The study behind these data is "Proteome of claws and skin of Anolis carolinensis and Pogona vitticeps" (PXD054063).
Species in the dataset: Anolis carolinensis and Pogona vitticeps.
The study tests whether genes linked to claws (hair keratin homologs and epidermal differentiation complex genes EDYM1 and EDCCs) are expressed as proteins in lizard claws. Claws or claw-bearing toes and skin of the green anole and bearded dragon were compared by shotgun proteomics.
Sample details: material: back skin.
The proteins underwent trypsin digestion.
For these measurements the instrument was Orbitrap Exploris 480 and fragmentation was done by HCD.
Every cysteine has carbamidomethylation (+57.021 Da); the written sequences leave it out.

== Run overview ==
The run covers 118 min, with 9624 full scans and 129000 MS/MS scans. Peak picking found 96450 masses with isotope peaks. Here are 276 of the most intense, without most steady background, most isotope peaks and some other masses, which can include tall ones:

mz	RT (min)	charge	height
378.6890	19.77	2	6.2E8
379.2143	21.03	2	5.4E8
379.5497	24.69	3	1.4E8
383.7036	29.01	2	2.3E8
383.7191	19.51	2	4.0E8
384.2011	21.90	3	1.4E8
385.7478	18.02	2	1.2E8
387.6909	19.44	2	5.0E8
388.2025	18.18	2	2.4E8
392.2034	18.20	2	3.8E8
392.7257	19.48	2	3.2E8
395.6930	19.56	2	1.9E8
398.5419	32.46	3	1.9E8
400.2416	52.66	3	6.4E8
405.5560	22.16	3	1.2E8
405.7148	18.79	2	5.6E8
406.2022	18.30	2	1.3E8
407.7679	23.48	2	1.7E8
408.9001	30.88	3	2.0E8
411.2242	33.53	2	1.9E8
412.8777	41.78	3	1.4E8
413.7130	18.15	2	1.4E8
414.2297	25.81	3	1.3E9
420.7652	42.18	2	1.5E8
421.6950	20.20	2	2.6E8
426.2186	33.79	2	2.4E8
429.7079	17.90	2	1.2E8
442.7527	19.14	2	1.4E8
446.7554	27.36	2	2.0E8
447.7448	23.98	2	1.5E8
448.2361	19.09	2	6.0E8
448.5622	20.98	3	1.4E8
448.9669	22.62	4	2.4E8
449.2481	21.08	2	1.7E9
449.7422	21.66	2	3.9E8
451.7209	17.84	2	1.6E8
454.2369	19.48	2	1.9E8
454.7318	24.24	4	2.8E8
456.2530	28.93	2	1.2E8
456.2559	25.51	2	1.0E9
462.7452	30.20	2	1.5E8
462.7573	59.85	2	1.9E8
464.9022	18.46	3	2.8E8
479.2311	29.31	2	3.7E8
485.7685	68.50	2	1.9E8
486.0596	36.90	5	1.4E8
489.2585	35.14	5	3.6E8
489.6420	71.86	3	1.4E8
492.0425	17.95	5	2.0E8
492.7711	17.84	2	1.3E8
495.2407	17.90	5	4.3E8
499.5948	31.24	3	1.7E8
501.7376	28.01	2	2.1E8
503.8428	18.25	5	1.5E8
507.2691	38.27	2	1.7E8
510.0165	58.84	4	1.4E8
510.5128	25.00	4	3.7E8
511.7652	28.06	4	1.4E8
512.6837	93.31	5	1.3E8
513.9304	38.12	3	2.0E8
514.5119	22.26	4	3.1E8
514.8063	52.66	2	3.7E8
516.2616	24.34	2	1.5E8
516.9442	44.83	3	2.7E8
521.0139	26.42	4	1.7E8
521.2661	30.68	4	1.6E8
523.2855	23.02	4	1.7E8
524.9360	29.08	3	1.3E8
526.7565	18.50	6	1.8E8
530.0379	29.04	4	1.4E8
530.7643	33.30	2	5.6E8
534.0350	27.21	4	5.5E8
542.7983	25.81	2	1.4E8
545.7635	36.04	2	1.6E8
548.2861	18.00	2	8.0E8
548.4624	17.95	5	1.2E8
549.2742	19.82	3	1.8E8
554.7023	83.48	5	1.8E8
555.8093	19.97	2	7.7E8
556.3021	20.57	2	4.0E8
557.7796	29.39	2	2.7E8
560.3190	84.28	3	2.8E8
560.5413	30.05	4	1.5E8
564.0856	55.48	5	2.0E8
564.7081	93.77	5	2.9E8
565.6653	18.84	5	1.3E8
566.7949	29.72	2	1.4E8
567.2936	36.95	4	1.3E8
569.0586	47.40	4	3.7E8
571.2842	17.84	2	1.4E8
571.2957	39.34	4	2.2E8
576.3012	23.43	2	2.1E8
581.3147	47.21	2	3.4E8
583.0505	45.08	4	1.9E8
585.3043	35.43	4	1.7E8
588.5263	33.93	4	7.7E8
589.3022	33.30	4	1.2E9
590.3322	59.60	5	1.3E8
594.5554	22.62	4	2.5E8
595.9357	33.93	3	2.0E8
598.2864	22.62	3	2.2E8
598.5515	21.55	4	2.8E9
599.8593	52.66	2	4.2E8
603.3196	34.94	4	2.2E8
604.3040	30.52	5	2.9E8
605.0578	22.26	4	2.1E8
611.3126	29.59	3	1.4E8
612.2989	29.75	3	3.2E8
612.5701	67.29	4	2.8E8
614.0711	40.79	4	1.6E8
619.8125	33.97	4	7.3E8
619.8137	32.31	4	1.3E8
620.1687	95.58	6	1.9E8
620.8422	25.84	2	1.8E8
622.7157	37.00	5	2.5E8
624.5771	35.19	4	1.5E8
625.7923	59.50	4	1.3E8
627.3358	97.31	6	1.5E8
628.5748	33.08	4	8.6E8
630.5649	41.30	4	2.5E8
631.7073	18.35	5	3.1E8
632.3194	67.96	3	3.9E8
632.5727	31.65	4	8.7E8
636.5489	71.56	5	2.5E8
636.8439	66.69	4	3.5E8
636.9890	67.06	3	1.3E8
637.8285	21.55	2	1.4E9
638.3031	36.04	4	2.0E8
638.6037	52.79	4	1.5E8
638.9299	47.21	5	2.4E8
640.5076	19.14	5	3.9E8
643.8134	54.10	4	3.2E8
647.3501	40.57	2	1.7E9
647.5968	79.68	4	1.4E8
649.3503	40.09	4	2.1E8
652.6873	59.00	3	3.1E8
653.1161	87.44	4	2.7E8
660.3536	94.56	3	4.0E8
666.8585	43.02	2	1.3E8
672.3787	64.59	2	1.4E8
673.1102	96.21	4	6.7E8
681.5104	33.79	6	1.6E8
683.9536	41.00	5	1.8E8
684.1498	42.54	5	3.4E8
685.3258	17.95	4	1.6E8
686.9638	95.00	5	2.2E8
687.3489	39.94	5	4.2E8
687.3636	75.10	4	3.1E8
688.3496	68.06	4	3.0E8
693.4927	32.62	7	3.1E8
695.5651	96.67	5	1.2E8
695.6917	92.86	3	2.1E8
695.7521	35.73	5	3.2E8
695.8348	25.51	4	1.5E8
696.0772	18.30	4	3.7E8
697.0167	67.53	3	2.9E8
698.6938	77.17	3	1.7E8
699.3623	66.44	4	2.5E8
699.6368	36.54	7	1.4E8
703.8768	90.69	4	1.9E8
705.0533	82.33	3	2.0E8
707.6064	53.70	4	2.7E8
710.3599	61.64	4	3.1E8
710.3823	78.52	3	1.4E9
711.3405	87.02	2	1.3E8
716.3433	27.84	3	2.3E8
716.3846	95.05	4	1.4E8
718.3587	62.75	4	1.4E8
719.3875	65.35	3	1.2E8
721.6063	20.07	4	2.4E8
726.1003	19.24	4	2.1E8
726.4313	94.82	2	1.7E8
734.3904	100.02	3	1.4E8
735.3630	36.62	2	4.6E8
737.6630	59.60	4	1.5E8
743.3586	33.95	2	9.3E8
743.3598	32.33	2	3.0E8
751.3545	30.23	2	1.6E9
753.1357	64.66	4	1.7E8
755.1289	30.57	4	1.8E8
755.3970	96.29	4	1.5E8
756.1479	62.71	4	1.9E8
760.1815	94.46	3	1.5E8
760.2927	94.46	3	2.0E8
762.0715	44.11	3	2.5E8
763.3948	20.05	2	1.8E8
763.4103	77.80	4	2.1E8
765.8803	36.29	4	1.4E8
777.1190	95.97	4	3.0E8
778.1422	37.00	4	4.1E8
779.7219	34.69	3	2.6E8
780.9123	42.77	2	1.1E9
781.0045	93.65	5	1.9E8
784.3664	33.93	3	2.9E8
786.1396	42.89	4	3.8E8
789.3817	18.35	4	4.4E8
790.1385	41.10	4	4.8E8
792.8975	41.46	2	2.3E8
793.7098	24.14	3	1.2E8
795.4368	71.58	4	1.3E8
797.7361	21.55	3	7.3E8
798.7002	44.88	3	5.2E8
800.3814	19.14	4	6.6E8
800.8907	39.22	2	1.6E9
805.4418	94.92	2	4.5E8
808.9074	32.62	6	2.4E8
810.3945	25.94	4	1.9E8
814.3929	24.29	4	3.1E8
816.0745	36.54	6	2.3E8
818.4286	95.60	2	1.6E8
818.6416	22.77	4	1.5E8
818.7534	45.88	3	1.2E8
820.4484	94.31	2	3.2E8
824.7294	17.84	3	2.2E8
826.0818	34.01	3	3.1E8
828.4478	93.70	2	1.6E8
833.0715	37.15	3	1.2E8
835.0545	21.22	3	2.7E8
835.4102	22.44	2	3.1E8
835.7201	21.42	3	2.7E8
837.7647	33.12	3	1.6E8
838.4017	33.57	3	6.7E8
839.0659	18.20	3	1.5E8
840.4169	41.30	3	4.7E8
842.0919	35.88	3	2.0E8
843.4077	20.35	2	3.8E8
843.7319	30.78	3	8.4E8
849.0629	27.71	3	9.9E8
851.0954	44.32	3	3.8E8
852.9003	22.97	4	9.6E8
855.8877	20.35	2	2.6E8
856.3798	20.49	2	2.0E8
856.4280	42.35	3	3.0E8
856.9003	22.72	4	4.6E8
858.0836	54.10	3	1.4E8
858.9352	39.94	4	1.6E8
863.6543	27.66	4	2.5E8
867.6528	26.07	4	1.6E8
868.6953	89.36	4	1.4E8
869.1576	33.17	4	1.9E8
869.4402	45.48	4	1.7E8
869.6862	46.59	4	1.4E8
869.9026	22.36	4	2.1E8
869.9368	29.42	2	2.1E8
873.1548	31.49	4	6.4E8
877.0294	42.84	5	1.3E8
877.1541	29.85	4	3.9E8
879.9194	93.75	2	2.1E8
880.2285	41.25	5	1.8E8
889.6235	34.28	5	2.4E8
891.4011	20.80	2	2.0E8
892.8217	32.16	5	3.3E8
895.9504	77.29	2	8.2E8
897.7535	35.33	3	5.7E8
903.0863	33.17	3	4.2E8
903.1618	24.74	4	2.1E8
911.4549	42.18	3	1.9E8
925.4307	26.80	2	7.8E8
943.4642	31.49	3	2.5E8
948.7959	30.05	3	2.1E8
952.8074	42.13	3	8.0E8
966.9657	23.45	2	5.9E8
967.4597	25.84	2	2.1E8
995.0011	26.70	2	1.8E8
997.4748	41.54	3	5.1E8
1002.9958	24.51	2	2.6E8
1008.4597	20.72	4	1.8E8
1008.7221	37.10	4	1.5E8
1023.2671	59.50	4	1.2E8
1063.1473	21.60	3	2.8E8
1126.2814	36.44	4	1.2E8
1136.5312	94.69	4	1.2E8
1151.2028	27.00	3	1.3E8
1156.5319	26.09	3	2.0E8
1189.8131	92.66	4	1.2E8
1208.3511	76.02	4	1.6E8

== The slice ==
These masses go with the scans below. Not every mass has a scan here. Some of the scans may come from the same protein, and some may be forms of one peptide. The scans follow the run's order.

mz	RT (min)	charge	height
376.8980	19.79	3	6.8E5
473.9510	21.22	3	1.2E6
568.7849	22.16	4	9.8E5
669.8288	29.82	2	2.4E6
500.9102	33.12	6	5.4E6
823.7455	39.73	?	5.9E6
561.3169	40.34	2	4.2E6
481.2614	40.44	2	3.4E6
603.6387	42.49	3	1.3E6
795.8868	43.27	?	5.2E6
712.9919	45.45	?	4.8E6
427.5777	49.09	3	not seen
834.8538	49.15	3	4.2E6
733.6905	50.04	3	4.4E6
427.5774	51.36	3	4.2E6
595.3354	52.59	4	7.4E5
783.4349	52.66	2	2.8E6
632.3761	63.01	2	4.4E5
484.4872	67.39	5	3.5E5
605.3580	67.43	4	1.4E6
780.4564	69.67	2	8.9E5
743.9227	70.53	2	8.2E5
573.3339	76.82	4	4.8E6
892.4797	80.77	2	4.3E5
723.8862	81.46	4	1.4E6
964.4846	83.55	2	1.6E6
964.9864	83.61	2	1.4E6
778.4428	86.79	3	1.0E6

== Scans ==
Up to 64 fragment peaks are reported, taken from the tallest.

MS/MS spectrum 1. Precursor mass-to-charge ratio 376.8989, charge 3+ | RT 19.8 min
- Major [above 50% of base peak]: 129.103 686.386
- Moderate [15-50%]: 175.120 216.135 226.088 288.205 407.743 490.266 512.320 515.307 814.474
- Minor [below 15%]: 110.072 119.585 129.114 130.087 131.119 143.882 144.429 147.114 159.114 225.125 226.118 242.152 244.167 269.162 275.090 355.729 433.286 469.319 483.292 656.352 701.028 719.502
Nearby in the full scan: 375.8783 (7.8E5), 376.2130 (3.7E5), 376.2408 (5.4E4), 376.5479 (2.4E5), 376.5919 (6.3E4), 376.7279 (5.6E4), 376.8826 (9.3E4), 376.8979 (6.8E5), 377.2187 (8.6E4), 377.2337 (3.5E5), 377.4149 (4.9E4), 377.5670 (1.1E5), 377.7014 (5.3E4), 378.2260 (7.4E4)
Call: VSKKPVSDLR
Conf.: 0.95
Close rivals: none
From: Titin (TTN, A0ABM5EUM0)
Fragment annotation: 129.114 (Imm-R), 159.114 (a2), 175.120 (y1), 216.135 (int SK), 288.205 (y2), 407.743 (y7(2+)), 490.266 (y4), 515.307 (y9(2+)), 686.386 (y6), 814.474 (y7)

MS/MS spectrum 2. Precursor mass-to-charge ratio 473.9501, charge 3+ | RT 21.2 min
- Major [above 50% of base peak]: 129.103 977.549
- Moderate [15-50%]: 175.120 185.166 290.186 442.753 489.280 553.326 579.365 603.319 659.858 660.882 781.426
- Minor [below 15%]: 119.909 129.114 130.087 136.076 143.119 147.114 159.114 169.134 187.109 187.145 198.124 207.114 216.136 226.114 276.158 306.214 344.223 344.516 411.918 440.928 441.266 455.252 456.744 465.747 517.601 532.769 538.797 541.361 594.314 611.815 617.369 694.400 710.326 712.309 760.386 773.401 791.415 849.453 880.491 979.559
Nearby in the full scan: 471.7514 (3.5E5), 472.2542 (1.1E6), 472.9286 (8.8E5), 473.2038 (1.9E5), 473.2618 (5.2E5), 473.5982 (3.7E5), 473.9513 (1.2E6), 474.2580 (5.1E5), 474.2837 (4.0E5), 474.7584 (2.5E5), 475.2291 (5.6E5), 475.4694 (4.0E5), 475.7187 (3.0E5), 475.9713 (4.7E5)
Relative to scan 1, the neutral mass is about 291.15 Da heavier. Shifted by that mass, divided by the ion's charge: scan 1's y2 to 579.365 (y4 here), y4 to 781.426 (y6 here), y6 to 977.549 (y8 here), y7(2+) to 553.326 (y9(2+) here).
Call: VSKKPVSDLRYK
Conf.: 0.99
Close rivals: none
From: Titin (TTN, A0ABM5EUM0)
Fragment annotation: 129.103 (y1-H2O), 129.114 (Imm-R), 130.087 (y1-NH3), 136.076 (Imm-Y), 147.114 (y1), 159.114 (a2), 187.109 (b2), 290.186 (y4(2+)), 411.918 (y10(3+)), 440.928 (y11(3+)), 441.266 (y11(3+) isotope), 489.280 (y8(2+)), 553.326 (y9(2+)), 579.365 (y4), 617.369 (y10(2+)), 781.426 (y6), 880.491 (y7), 977.549 (y8)

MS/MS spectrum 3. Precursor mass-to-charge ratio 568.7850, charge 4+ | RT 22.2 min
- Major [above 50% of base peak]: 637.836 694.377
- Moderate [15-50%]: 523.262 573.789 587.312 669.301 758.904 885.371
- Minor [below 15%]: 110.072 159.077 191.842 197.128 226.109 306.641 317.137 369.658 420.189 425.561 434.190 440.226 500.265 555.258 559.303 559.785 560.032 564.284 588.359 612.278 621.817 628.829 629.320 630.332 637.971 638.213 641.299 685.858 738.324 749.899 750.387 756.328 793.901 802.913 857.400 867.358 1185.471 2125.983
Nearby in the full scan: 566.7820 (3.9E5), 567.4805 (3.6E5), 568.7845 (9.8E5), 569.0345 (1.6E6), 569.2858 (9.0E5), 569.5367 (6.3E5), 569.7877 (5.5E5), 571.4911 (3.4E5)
Call: RPADDGGSEITGYHVERREK
Conf.: 0.99
Close rivals: none
From: Titin (TTN, A0ABM5EUM0)
Fragment annotation: 110.072 (Imm-H), 159.077 (int TG), 306.641 (b6(2+)), 369.658 (b8-H2O(2+)), 425.561 (y10(3+)), 434.190 (b9-H2O(2+)), 440.226 (b4), 555.258 (b5), 564.284 (precursor-H2O(4+)), 587.312 (y9(2+)), 588.359 (y4), 612.278 (b6), 628.829 (y10-H2O(2+)), 629.320 (y10-NH3(2+)), 637.836 (y10(2+)), 641.299 (a7), 669.301 (b7), 685.858 (y11-NH3(2+)), 694.377 (y11(2+)), 738.324 (b8-H2O), 749.899 (y12-H2O(2+)), 750.387 (y12-NH3(2+)), 756.328 (b8), 758.904 (y12(2+)), 793.901 (y13-NH3(2+)), 867.358 (b9-H2O), 885.371 (b9), 2125.983 (b19)

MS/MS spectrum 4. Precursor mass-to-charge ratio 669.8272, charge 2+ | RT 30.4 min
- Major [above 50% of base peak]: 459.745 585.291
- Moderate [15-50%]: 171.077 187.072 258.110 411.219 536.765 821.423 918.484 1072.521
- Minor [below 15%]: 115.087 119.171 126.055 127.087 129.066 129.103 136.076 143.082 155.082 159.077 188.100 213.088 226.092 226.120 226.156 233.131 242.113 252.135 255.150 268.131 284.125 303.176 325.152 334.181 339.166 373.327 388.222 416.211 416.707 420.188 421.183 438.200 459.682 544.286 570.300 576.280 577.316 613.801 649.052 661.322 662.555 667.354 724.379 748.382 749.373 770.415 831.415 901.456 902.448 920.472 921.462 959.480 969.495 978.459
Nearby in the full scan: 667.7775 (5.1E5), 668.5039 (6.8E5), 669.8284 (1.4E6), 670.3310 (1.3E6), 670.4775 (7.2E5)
Call: DAAYPPGPPSNPR
Conf.: 0.99
Close rivals: none
From: Titin (TTN, A0ABM5EUM0)
Fragment annotation: 115.087 (int AA-CO), 127.087 (int PG-CO), 136.076 (Imm-Y), 143.082 (int AA), 155.082 (int PG), 159.077 (a2), 187.072 (b2), 252.135 (int PPG), 255.150 (y2-NH3), 258.110 (b3), 334.181 (y6(2+)), 339.166 (int GPPS), 411.219 (y8(2+)), 459.745 (y9(2+)), 570.300 (y5), 661.322 (precursor-NH3(2+)), 667.354 (y6), 724.379 (y7), 821.423 (y8), 901.456 (y9-NH3), 918.484 (y9)

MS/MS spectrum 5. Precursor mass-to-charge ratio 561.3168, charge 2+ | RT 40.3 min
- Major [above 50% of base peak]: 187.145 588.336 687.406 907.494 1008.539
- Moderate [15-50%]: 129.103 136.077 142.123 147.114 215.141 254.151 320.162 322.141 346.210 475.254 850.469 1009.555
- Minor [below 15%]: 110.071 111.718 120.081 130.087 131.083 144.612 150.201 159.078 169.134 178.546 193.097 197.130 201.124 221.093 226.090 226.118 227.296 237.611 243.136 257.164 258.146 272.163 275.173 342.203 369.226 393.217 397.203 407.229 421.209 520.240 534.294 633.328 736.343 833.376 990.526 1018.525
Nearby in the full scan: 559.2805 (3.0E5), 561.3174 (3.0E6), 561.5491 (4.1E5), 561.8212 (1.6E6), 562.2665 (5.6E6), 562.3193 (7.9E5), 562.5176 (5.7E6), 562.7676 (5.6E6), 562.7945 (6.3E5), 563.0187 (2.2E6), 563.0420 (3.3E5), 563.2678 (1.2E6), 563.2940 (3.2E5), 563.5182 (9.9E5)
Call: ITGYVIEAQK
Conf.: 0.99
Close rivals: none
From: Titin (TTN, A0ABM5EUM0)
Fragment annotation: 129.103 (y1-H2O), 130.087 (y1-NH3), 131.083 (int TG-CO), 136.077 (Imm-Y), 147.114 (y1), 159.078 (int TG), 187.145 (a2), 193.097 (int GY-CO), 197.130 (b2-H2O), 215.141 (b2), 221.093 (int GY), 243.136 (int IE), 254.151 (b3-H2O), 257.164 (y2-H2O), 258.146 (y2-NH3), 272.163 (b3), 275.173 (y2), 320.162 (int GYV), 322.141 (int TGY), 342.203 (int VIE), 346.210 (y3), 421.209 (int TGYV), 475.254 (y4), 534.294 (b5), 588.336 (y5), 687.406 (y6), 850.469 (y7), 907.494 (y8), 990.526 (y9-H2O), 1008.539 (y9)

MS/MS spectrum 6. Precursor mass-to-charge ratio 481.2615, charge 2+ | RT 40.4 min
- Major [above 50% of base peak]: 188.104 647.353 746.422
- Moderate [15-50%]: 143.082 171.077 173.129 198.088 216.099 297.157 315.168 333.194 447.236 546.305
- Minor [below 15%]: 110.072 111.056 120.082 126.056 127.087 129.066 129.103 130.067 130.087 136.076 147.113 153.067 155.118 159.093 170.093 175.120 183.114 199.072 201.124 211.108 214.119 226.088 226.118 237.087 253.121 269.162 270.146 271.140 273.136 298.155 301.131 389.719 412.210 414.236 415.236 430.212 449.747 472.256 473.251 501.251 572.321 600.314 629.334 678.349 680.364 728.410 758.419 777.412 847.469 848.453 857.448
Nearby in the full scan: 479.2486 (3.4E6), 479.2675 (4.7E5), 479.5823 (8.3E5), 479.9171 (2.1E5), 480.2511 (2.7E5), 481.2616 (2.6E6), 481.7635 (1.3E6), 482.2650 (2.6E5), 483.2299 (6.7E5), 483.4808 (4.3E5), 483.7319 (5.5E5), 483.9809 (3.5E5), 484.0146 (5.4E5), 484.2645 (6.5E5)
Call: NTVTVNWK
Conf.: 0.99
Close rivals: none
From: Titin (TTN, A0ABM5EUM0)
Fragment annotation: 129.103 (y1-H2O), 130.087 (y1-NH3), 147.113 (y1), 159.093 (Imm-W), 173.129 (int TV-CO), 183.114 (int TV-H2O), 188.104 (a2), 198.088 (b2-H2O), 199.072 (b2-NH3), 201.124 (int TV), 214.119 (int VN), 216.099 (b2), 273.136 (int NW-CO), 297.157 (b3-H2O), 301.131 (int NW), 315.168 (b3), 333.194 (y2), 414.236 (int VTVN), 415.236 (y7-H2O(2+)), 430.212 (y3-NH3), 447.236 (y3), 472.256 (precursor-H2O(2+)), 501.251 (int TVNW), 546.305 (y4), 629.334 (b6), 647.353 (y5), 728.410 (y6-H2O), 746.422 (y6), 847.469 (y7)

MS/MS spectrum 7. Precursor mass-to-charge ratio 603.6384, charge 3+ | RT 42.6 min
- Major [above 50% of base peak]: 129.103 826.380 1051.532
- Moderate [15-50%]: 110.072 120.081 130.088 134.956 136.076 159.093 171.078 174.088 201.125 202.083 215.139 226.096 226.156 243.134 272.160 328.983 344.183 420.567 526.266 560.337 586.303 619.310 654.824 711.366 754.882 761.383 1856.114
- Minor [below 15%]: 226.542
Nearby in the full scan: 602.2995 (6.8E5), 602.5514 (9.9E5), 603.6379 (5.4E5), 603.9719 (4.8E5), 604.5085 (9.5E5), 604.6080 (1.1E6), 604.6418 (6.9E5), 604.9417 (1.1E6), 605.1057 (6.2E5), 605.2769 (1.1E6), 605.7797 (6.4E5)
Call: NSVSLAWPKPEHDGGSK
Conf.: 0.90
Close rivals: none
From: Titin (TTN, A0ABM5EUM0)
Fragment annotation: 110.072 (Imm-H), 129.103 (y1-H2O), 130.088 (y1-NH3), 159.093 (Imm-W), 174.088 (a2), 201.125 (int SL), 202.083 (b2), 226.156 (int PK), 272.160 (int SLA), 526.266 (y10(2+)), 619.310 (y11(2+)), 654.824 (y12(2+)), 711.366 (y13(2+)), 754.882 (y14(2+)), 826.380 (y8), 1051.532 (y10)

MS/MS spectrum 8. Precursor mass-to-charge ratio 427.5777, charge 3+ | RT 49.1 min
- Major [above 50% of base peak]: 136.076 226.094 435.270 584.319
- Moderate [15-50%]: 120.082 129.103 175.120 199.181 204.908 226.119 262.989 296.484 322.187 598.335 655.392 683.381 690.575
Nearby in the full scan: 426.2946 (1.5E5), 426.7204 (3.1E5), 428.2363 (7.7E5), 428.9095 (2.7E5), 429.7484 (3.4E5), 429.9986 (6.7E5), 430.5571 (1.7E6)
Call: LLRGNEYIFR
Conf.: 0.50
Close rivals: LIRGNEYIFR 0.50
From: Titin (TTN, A0ABM5EUM0)
Fragment annotation (first sequence): 120.082 (Imm-F), 136.076 (Imm-Y), 175.120 (y1), 199.181 (a2), 322.187 (y2), 435.270 (y3), 584.319 (y9(2+)), 598.335 (y4), 655.392 (a6), 683.381 (b6)

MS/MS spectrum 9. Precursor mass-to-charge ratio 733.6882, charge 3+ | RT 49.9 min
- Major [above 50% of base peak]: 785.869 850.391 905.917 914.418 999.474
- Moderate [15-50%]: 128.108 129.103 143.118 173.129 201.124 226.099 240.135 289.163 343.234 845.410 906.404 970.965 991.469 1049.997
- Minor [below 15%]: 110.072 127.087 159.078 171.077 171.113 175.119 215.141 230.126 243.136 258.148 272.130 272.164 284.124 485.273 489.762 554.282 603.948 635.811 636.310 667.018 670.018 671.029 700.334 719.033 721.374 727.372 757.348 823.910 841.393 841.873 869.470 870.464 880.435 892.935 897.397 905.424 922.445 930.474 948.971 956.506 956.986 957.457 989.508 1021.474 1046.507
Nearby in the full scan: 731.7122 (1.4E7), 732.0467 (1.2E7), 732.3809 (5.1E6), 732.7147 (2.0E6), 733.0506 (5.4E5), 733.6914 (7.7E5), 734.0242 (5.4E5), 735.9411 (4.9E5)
Call: VTGLQEGNEYEFRVSAENR with an M+1 precursor
Conf.: 0.99
Close rivals: none
From: Titin (TTN, A0ABM5EUM0)
Fragment annotation: 143.118 (int GL-CO), 159.078 (int TG), 171.113 (int GL), 173.129 (a2), 175.119 (y1), 201.124 (b2), 240.135 (b3-H2O), 258.148 (b3), 289.163 (y2), 489.762 (y8(2+)), 554.282 (y9(2+)), 635.811 (y10(2+)), 636.310 (y10(2+) isotope), 700.334 (y11(2+)), 785.869 (y13(2+)), 841.873 (y14-NH3(2+)), 850.391 (y14(2+)), 914.418 (y15(2+)), 970.965 (y16(2+)), 999.474 (y17(2+)), 1049.997 (y18(2+))

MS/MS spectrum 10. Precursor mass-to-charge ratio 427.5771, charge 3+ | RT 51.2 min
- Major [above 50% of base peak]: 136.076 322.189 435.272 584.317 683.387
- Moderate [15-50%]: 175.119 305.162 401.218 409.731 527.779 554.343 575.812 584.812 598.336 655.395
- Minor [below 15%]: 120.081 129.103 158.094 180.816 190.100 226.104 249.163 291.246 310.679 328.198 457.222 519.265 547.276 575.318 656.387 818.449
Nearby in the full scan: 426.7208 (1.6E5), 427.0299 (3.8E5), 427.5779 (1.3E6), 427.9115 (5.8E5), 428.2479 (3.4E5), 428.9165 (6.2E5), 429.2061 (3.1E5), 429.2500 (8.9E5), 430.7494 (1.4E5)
Call: LLRGNEYIFR
Conf.: 0.50
Close rivals: LIRGNEYIFR 0.50
From: Titin (TTN, A0ABM5EUM0)
Fragment annotation (first sequence): 120.081 (Imm-F), 136.076 (Imm-Y), 158.094 (y1-NH3), 175.119 (y1), 305.162 (y2-NH3), 322.189 (y2), 435.272 (y3), 519.265 (y8-NH3(2+)), 527.779 (y8(2+)), 554.343 (b5), 575.318 (y9-H2O(2+)), 575.812 (y9-NH3(2+)), 584.317 (y9(2+)), 598.336 (y4), 655.395 (a6), 683.387 (b6)

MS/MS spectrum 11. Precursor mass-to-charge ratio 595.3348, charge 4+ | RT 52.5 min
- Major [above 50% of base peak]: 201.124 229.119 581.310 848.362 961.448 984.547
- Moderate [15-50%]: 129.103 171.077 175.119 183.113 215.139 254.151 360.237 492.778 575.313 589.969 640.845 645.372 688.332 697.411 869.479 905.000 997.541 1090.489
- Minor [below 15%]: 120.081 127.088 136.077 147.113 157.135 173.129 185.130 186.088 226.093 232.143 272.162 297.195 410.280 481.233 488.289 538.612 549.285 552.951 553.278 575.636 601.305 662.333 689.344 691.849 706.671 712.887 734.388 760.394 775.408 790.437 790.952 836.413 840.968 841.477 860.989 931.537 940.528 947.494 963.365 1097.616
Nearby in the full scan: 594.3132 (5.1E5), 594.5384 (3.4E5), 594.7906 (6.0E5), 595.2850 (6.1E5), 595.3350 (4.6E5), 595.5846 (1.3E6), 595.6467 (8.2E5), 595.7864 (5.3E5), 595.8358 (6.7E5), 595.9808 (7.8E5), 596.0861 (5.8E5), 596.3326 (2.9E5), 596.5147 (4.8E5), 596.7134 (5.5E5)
Call: ISAINAAGTGEPAKIPNVEIKER
Conf.: 0.99
Close rivals: none
From: Titin (TTN, A0ABM5EUM0)
Fragment annotation: 173.129 (a2), 175.119 (y1), 183.113 (b2-H2O), 201.124 (b2), 254.151 (b3-H2O), 272.162 (b3), 297.195 (int PAK), 410.280 (int PAKI), 492.778 (y8(2+)), 697.411 (y12(2+)), 790.437 (y14(2+)), 840.968 (y15(2+)), 841.477 (y15(2+) isotope), 869.479 (y16(2+)), 905.000 (y17(2+)), 940.528 (y18(2+)), 984.547 (y8), 997.541 (y19(2+))

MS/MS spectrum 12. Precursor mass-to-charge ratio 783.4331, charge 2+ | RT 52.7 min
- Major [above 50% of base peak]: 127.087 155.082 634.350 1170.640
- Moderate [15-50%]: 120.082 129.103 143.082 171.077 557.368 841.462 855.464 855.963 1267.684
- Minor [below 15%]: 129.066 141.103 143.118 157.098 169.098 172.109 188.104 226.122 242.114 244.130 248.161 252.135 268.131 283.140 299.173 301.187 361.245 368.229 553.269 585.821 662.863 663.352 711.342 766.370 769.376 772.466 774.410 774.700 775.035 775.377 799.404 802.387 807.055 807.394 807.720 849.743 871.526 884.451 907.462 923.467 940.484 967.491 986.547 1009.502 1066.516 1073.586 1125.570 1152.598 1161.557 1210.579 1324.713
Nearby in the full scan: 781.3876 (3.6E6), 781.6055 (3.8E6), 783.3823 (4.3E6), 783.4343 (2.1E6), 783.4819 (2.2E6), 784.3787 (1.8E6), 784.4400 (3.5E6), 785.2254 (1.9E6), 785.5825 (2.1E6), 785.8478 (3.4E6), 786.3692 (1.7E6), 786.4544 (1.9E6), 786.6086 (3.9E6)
Call: AGIGPPSDVSQPVLTK
Conf.: 0.99
Close rivals: none
From: Titin (TTN, A0ABM5EUM0)
Fragment annotation: 129.066 (b2), 129.103 (y1-H2O), 248.161 (y2), 252.135 (int GPP), 299.173 (b4), 361.245 (y3), 557.368 (y5), 585.821 (y11(2+)), 634.350 (y12(2+)), 662.863 (y13(2+)), 772.466 (y7), 871.526 (y8), 986.547 (y9), 1009.502 (b11), 1073.586 (y10), 1170.640 (y11), 1267.684 (y12), 1324.713 (y13)

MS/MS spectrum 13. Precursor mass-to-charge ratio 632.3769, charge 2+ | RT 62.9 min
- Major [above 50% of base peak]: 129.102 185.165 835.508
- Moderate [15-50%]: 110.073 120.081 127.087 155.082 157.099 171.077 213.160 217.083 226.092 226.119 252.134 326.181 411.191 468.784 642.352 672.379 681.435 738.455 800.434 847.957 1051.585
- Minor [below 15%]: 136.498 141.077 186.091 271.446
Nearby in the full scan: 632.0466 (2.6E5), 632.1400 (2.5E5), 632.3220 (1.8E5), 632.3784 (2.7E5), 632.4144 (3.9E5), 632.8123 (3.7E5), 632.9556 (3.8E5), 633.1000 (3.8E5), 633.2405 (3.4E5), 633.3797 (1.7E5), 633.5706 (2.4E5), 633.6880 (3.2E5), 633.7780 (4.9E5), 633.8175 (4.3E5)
Call: VLDTPGPPINLK
Conf.: 0.90
Close rivals: none
From: Titin (TTN, A0ABM5EUM0)
Fragment annotation: 129.102 (y1-H2O), 185.165 (a2), 213.160 (b2), 252.134 (int PGP), 468.784 (y9(2+)), 681.435 (y6), 738.455 (y7), 835.508 (y8), 1051.585 (y10)

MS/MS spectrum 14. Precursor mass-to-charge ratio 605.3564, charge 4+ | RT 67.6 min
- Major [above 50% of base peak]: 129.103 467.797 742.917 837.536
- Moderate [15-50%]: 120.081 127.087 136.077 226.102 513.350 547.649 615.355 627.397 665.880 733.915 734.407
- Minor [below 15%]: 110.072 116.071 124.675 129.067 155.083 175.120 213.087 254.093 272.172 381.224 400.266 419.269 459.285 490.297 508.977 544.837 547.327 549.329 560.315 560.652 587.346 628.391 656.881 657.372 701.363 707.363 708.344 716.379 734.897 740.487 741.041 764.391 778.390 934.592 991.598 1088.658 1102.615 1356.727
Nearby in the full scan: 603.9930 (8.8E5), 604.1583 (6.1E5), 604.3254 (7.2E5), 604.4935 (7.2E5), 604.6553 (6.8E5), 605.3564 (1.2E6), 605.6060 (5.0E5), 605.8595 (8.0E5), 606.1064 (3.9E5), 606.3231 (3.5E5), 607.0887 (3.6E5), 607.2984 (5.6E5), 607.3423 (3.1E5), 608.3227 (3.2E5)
Call: KTGFVNVRVLDTPGPPINLKPR
Conf.: 0.99
Close rivals: none
From: Titin (TTN, A0ABM5EUM0)
Fragment annotation: 120.081 (Imm-F), 127.087 (int PG-CO), 155.083 (int PG), 175.120 (y1), 272.172 (y2), 400.266 (y3), 419.269 (y7(2+)), 459.285 (y8-NH3(2+)), 467.797 (y8(2+)), 513.350 (y4), 544.837 (y10(2+)), 549.329 (b10-NH3(2+)), 560.315 (b16(3+)), 560.652 (b16(3+) isotope), 615.355 (b11(2+)), 627.397 (y5), 656.881 (b12-H2O(2+)), 657.372 (b12-NH3(2+)), 665.880 (b12(2+)), 733.915 (b14-H2O(2+)), 734.407 (b14-NH3(2+)), 740.487 (y6), 742.917 (b14(2+)), 837.536 (y7), 934.592 (y8), 991.598 (y9), 1088.658 (y10)

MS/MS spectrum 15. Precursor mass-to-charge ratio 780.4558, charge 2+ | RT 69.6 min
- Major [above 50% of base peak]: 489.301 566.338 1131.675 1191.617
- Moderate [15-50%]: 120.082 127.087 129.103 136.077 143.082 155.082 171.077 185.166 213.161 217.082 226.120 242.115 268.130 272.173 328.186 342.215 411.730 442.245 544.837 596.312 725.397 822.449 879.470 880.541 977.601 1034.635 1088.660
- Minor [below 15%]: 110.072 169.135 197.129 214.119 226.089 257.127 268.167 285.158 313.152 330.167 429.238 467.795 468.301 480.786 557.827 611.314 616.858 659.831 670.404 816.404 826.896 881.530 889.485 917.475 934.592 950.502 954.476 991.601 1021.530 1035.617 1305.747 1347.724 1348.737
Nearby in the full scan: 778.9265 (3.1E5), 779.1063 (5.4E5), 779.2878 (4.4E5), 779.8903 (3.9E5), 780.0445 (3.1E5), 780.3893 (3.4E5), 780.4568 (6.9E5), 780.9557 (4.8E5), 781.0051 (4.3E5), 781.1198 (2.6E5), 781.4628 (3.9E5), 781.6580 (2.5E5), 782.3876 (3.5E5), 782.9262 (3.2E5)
Against scan 13, the neutral mass is about 296.16 Da heavier. Recurring here: that scan's b2. Moved by the same mass, divided by the ion's charge: that scan's y6 to 977.601 (y8 here), y8 to 1131.675 (y10 here), y9(2+) to 616.858 (y11(2+) here), y10 to 1347.724 (y12 here).
Call: VLDTPGPPINLK[+43.0058]PR
Conf.: 0.90
Close rivals: none
From: Titin (TTN, A0ABM5EUM0)
Fragment annotation: 185.166 (a2), 213.161 (b2), 272.173 (y2), 328.186 (b3), 330.167 (int LDT), 429.238 (b4), 480.786 (y8-NH3(2+)), 489.301 (y8(2+)), 557.827 (y10-NH3(2+)), 566.338 (y10(2+)), 616.858 (y11(2+)), 670.404 (y5), 880.541 (y7), 977.601 (y8), 1131.675 (y10), 1347.724 (y12), 1348.737 (y12 isotope)

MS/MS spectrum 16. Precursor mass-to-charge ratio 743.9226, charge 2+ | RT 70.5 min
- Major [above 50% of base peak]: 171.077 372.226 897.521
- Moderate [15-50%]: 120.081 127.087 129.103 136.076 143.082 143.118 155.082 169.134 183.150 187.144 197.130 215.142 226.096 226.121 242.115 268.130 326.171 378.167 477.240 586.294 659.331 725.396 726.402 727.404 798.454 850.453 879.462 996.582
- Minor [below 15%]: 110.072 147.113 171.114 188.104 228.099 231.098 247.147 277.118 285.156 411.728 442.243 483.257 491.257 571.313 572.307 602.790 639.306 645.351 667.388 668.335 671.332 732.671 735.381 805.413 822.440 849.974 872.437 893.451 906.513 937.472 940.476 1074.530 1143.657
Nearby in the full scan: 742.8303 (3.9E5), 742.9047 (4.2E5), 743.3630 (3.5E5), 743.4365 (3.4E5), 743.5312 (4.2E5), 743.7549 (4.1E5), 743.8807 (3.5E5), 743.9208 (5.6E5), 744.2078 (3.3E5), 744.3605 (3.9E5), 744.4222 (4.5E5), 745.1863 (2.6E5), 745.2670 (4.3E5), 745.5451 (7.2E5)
Call: ITEFVVANLQPGAK
Conf.: 0.99
Close rivals: none
From: Titin (TTN, A0ABM5EUM0)
Fragment annotation: 120.081 (Imm-F), 129.103 (y1-H2O), 147.113 (y1), 187.144 (a2), 197.130 (b2-H2O), 215.142 (b2), 226.121 (int PGA), 285.156 (int VAN), 326.171 (b3-H2O), 372.226 (y4), 378.167 (int TEF), 483.257 (y5-NH3), 491.257 (b4), 572.307 (b5-H2O), 727.404 (y7), 798.454 (y8), 897.521 (y9), 996.582 (y10), 1143.657 (y11)

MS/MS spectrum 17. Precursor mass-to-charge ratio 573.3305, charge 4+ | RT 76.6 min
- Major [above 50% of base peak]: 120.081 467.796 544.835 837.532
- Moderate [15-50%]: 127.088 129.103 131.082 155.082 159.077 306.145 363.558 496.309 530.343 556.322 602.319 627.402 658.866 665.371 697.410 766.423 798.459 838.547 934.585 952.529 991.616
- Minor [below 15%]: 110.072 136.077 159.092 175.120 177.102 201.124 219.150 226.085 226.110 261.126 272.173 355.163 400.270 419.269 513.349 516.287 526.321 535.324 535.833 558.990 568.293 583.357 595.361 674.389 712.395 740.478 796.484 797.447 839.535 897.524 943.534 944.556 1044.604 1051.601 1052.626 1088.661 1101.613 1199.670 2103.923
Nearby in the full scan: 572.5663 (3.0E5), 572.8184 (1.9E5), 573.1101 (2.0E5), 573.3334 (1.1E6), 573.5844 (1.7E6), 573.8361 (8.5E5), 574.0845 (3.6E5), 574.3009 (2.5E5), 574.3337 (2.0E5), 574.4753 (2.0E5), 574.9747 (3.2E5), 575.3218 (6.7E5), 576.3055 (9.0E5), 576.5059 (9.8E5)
Relative to scan 14, this peptide measures about 128.10 Da lighter. Shared peaks include that scan's y6, y7, y7(2+), y8, y8(2+), y9, y10 and y10(2+).
Call: TGFVNVRVLDTPGPPINLKPR
Conf.: 0.90
Close rivals: none
From: Titin (TTN, A0ABM5EUM0)
Fragment annotation: 120.081 (Imm-F), 127.088 (int PG-CO), 131.082 (a2), 155.082 (int PG), 159.077 (b2), 175.120 (y1), 272.173 (y2), 306.145 (b3), 363.558 (y10(3+)), 400.270 (y3), 419.269 (y7(2+)), 467.796 (y8(2+)), 496.309 (y9(2+)), 513.349 (y4), 535.324 (int PPINL), 544.835 (y10(2+)), 595.361 (y11(2+)), 627.402 (y5), 740.478 (y6), 837.532 (y7), 934.585 (y8), 991.616 (y9), 1088.661 (y10), 1101.613 (b10)

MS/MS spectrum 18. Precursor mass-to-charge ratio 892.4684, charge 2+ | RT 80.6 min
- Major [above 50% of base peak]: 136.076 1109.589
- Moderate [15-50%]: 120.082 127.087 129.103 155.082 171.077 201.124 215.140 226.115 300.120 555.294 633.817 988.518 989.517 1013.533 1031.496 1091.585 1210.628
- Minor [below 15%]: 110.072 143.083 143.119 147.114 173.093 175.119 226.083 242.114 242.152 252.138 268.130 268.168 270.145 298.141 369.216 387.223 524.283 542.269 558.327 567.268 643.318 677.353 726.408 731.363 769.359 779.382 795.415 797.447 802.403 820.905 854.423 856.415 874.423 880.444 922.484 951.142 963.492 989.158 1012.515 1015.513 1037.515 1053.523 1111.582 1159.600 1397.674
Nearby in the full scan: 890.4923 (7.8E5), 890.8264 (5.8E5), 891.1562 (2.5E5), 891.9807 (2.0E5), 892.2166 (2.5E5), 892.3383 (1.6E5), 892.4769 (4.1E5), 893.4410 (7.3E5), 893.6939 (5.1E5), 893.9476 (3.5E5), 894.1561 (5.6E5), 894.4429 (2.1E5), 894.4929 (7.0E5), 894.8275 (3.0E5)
Call: ATLTWTPPIEDGGSPIK with an M+1 precursor
Conf.: 0.99
Close rivals: none
From: Titin (TTN, A0ABM5EUM0)
Fragment annotation: 129.103 (y1-H2O), 147.114 (y1), 155.082 (b2-H2O), 173.093 (b2), 242.114 (int GSP), 268.168 (b3-H2O), 369.216 (b4-H2O), 387.223 (b4), 555.294 (y11(2+)), 558.327 (y6), 802.403 (y8), 1012.515 (y10), 1091.585 (y11-H2O), 1109.589 (y11), 1210.628 (y12)

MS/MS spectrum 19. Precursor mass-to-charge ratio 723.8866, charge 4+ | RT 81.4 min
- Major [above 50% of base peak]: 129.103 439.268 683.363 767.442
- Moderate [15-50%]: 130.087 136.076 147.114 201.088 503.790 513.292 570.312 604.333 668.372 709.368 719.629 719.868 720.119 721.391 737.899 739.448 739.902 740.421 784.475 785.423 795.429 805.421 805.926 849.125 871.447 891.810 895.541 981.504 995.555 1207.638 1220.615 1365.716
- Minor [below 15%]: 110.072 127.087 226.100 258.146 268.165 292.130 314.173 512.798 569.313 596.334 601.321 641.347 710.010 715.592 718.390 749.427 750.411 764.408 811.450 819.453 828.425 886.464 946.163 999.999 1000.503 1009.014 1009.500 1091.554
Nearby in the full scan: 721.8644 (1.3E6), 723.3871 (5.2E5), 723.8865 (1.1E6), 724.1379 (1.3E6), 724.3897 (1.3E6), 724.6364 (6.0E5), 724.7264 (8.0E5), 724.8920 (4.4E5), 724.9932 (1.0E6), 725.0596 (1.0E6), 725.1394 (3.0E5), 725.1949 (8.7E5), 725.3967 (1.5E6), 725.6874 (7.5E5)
Call: ESRPVVVKEQMMLPEFDLRGIYQK
Conf.: 0.90
Close rivals: none
From: Titin (TTN, A0ABM5EUM0)
Fragment annotation: 129.103 (y1-H2O), 130.087 (y1-NH3), 136.076 (Imm-Y), 147.114 (y1), 258.146 (y2-NH3), 292.130 (int YQ), 439.268 (y7(2+)), 503.790 (b9-H2O(2+)), 512.798 (b9(2+)), 569.313 (b5), 570.312 (y9(2+)), 668.372 (b6), 683.363 (y11(2+)), 709.368 (y17(3+)), 719.629 (precursor-NH3(4+)), 739.448 (a7), 739.902 (y12(2+)), 749.427 (b7-H2O), 750.411 (b7-NH3), 764.408 (b13(2+)), 767.442 (b7), 805.421 (y13(2+)), 805.926 (y13(2+) isotope), 895.541 (b8), 999.999 (b17-NH3(2+)), 1000.503 (b17-NH3(2+) isotope), 1365.716 (y11)

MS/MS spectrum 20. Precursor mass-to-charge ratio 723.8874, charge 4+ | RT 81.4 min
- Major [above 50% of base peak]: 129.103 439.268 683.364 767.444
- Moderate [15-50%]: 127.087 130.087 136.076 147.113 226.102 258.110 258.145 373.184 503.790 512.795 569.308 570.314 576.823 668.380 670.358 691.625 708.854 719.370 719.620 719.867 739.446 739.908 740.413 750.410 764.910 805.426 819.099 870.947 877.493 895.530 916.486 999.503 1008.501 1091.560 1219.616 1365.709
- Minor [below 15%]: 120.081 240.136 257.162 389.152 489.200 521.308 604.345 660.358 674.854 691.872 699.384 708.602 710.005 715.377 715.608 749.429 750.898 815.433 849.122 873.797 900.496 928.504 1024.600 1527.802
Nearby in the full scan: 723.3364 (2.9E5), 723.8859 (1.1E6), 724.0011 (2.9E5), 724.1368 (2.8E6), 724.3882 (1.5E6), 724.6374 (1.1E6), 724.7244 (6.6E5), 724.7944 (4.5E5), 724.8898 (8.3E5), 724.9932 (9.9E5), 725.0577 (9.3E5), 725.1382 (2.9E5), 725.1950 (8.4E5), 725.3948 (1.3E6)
Same precursor as scan 19 and at about the same time. Recurring here: that scan's b9(2+), y1, y7(2+), y9(2+), y11, y11(2+), y12(2+) and y13(2+).
Call: ESRPVVVKEQMMLPEFDLRGIYQK
Conf.: 0.99
Close rivals: none
From: Titin (TTN, A0ABM5EUM0)
Fragment annotation: 120.081 (Imm-F), 129.103 (y1-H2O), 130.087 (y1-NH3), 136.076 (Imm-Y), 147.113 (y1), 257.162 (y2-H2O), 258.110 (int EQ), 258.145 (y2-NH3), 373.184 (b3), 389.152 (int EQM), 439.268 (y7(2+)), 489.200 (int PEFD), 503.790 (b9-H2O(2+)), 512.795 (b9(2+)), 569.308 (b5), 570.314 (y9(2+)), 576.823 (b10(2+)), 668.380 (b6), 674.854 (y11-NH3(2+)), 683.364 (y11(2+)), 691.625 (y23(4+)), 691.872 (y23(4+) isotope), 719.620 (precursor-NH3(4+)), 719.867 (precursor-NH3(4+) isotope), 739.446 (a7), 739.908 (y12(2+)), 740.413 (y12(2+) isotope), 749.429 (b7-H2O), 750.410 (b7-NH3), 767.444 (b7), 805.426 (y13(2+)), 819.099 (b21(3+)), 870.947 (y14(2+)), 895.530 (b8), 999.503 (y16(2+)), 1008.501 (b17(2+)), 1365.709 (y11), 1527.802 (b13)

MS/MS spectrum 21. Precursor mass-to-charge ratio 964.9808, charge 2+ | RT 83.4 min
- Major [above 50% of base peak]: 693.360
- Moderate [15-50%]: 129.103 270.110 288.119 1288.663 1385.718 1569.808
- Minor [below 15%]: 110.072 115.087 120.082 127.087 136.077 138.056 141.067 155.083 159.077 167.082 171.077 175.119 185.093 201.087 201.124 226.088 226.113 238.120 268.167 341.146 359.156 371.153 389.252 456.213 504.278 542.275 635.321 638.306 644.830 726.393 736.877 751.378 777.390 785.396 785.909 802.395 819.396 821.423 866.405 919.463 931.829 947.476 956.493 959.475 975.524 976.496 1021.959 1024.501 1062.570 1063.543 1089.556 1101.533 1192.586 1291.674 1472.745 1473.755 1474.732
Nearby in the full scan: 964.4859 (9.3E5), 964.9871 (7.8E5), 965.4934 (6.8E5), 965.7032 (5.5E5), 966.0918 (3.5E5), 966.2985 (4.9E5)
Call: ASEAPSPPESLNIMDITR with an M+1 precursor
Conf.: 0.99
Close rivals: none
From: Titin (TTN, A0ABM5EUM0)
Fragment annotation: 141.067 (b2-H2O), 159.077 (b2), 167.082 (int PS-H2O), 175.119 (y1), 185.093 (int PS), 201.087 (int EA), 201.124 (int SL), 270.110 (b3-H2O), 288.119 (b3), 341.146 (b4-H2O), 359.156 (b4), 389.252 (y3), 456.213 (b5), 504.278 (y4), 635.321 (y5), 644.830 (y11(2+)), 693.360 (y12(2+)), 736.877 (y13(2+)), 785.396 (y14(2+)), 866.405 (b9), 975.524 (y8), 1062.570 (y9), 1288.663 (y11), 1385.718 (y12), 1472.745 (y13), 1473.755 (y13 isotope), 1569.808 (y14)

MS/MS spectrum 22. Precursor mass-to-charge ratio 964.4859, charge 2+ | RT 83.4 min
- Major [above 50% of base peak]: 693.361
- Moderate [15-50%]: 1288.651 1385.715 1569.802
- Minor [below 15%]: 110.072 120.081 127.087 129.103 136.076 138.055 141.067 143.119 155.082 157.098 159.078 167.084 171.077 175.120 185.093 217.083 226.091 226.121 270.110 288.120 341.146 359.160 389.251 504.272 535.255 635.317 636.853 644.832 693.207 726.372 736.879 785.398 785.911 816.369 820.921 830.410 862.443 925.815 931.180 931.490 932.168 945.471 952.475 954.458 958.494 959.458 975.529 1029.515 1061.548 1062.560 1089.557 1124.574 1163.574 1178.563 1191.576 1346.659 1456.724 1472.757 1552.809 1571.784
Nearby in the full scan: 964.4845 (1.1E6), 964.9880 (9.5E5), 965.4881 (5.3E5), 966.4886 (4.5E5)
Call: ASEAPSPPESLNIMDITR
Conf.: 0.99
Close rivals: none
From: Titin (TTN, A0ABM5EUM0)
Fragment annotation: 141.067 (b2-H2O), 157.098 (int PS-CO), 159.078 (b2), 175.120 (y1), 185.093 (int PS), 217.083 (int SE), 270.110 (b3-H2O), 288.120 (b3), 341.146 (b4-H2O), 359.160 (b4), 389.251 (y3), 504.272 (y4), 635.317 (y5), 644.832 (y11(2+)), 693.361 (y12(2+)), 736.879 (y13(2+)), 785.398 (y14(2+)), 820.921 (y15(2+)), 862.443 (y7), 958.494 (y8-NH3), 975.529 (y8), 1062.560 (y9), 1288.651 (y11), 1385.715 (y12), 1472.757 (y13), 1569.802 (y14)

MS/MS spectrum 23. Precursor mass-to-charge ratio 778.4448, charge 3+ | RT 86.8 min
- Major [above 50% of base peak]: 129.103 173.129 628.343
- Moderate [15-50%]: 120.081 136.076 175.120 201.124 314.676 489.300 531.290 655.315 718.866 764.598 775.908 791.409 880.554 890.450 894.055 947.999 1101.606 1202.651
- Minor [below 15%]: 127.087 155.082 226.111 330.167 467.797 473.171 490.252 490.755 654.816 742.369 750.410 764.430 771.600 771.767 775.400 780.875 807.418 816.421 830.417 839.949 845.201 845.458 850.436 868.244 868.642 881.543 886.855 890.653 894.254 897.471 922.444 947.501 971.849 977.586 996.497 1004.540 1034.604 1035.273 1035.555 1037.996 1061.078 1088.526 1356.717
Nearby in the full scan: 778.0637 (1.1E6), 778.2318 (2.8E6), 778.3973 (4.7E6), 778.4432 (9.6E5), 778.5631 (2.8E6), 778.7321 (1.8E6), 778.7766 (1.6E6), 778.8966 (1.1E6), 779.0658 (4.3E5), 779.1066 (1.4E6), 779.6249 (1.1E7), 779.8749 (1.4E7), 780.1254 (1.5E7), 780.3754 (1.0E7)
Call: TGFVNVRVLDTPGPPINLK[+43.0058]PR
Conf.: 0.30
Close rivals: none
From: Titin (TTN, A0ABM5EUM0), if the peptide is right
Fragment annotation: 120.081 (Imm-F), 175.120 (y1), 489.300 (y8(2+)), 718.866 (b14-NH3(2+)), 775.908 (b15(2+)), 977.586 (y8), 1034.604 (y9), 1101.606 (b10), 1202.651 (b11), 1356.717 (b13)

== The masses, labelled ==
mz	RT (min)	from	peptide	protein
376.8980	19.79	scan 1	VSKKPVSDLR	TTN
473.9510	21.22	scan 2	VSKKPVSDLRYK	TTN
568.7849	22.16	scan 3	RPADDGGSEITGYHVERREK	TTN
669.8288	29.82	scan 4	DAAYPPGPPSNPR	TTN
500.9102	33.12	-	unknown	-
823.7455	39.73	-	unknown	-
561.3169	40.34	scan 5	ITGYVIEAQK	TTN
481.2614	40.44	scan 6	NTVTVNWK	TTN
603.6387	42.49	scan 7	NSVSLAWPKPEHDGGSK	TTN
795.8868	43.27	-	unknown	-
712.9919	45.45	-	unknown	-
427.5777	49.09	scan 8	LLRGNEYIFR (I or L uncertain)	TTN
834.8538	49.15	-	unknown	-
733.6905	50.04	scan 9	VTGLQEGNEYEFRVSAENR with an M+1 precursor	TTN
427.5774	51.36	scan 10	LLRGNEYIFR (I or L uncertain)	TTN
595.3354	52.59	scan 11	ISAINAAGTGEPAKIPNVEIKER	TTN
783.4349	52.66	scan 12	AGIGPPSDVSQPVLTK	TTN
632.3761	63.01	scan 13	VLDTPGPPINLK	TTN
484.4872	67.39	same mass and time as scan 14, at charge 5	KTGFVNVRVLDTPGPPINLKPR	TTN
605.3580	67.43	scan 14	KTGFVNVRVLDTPGPPINLKPR	TTN
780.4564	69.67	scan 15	VLDTPGPPINLK[+43.0058]PR	TTN
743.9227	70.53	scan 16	ITEFVVANLQPGAK	TTN
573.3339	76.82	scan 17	TGFVNVRVLDTPGPPINLKPR	TTN
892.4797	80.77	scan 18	ATLTWTPPIEDGGSPIK with an M+1 precursor	TTN
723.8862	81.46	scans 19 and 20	ESRPVVVKEQMMLPEFDLRGIYQK	TTN
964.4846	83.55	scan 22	ASEAPSPPESLNIMDITR	TTN
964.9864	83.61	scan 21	ASEAPSPPESLNIMDITR with an M+1 precursor	TTN
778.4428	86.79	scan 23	TGFVNVRVLDTPGPPINLK[+43.0058]PR (only a guess)	TTN, if the peptide is right

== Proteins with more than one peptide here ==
- Scans 1, 2, 3, 4, 5, 6, 7, 8, 9, 10, 11, 12, 13, 14, 15, 16, 17, 18, 19, 20, 21 and 22: 19 peptides of Titin (TTN, A0ABM5EUM0). These scans cover residues 22563-22579, 22610-22619, 22660-22687, 22695-22754, 22804-22817, 22822-22844, 22930-22951, 23035-23079 and 23124-23147 of its 35318 residues. Scan 23 may belong here too.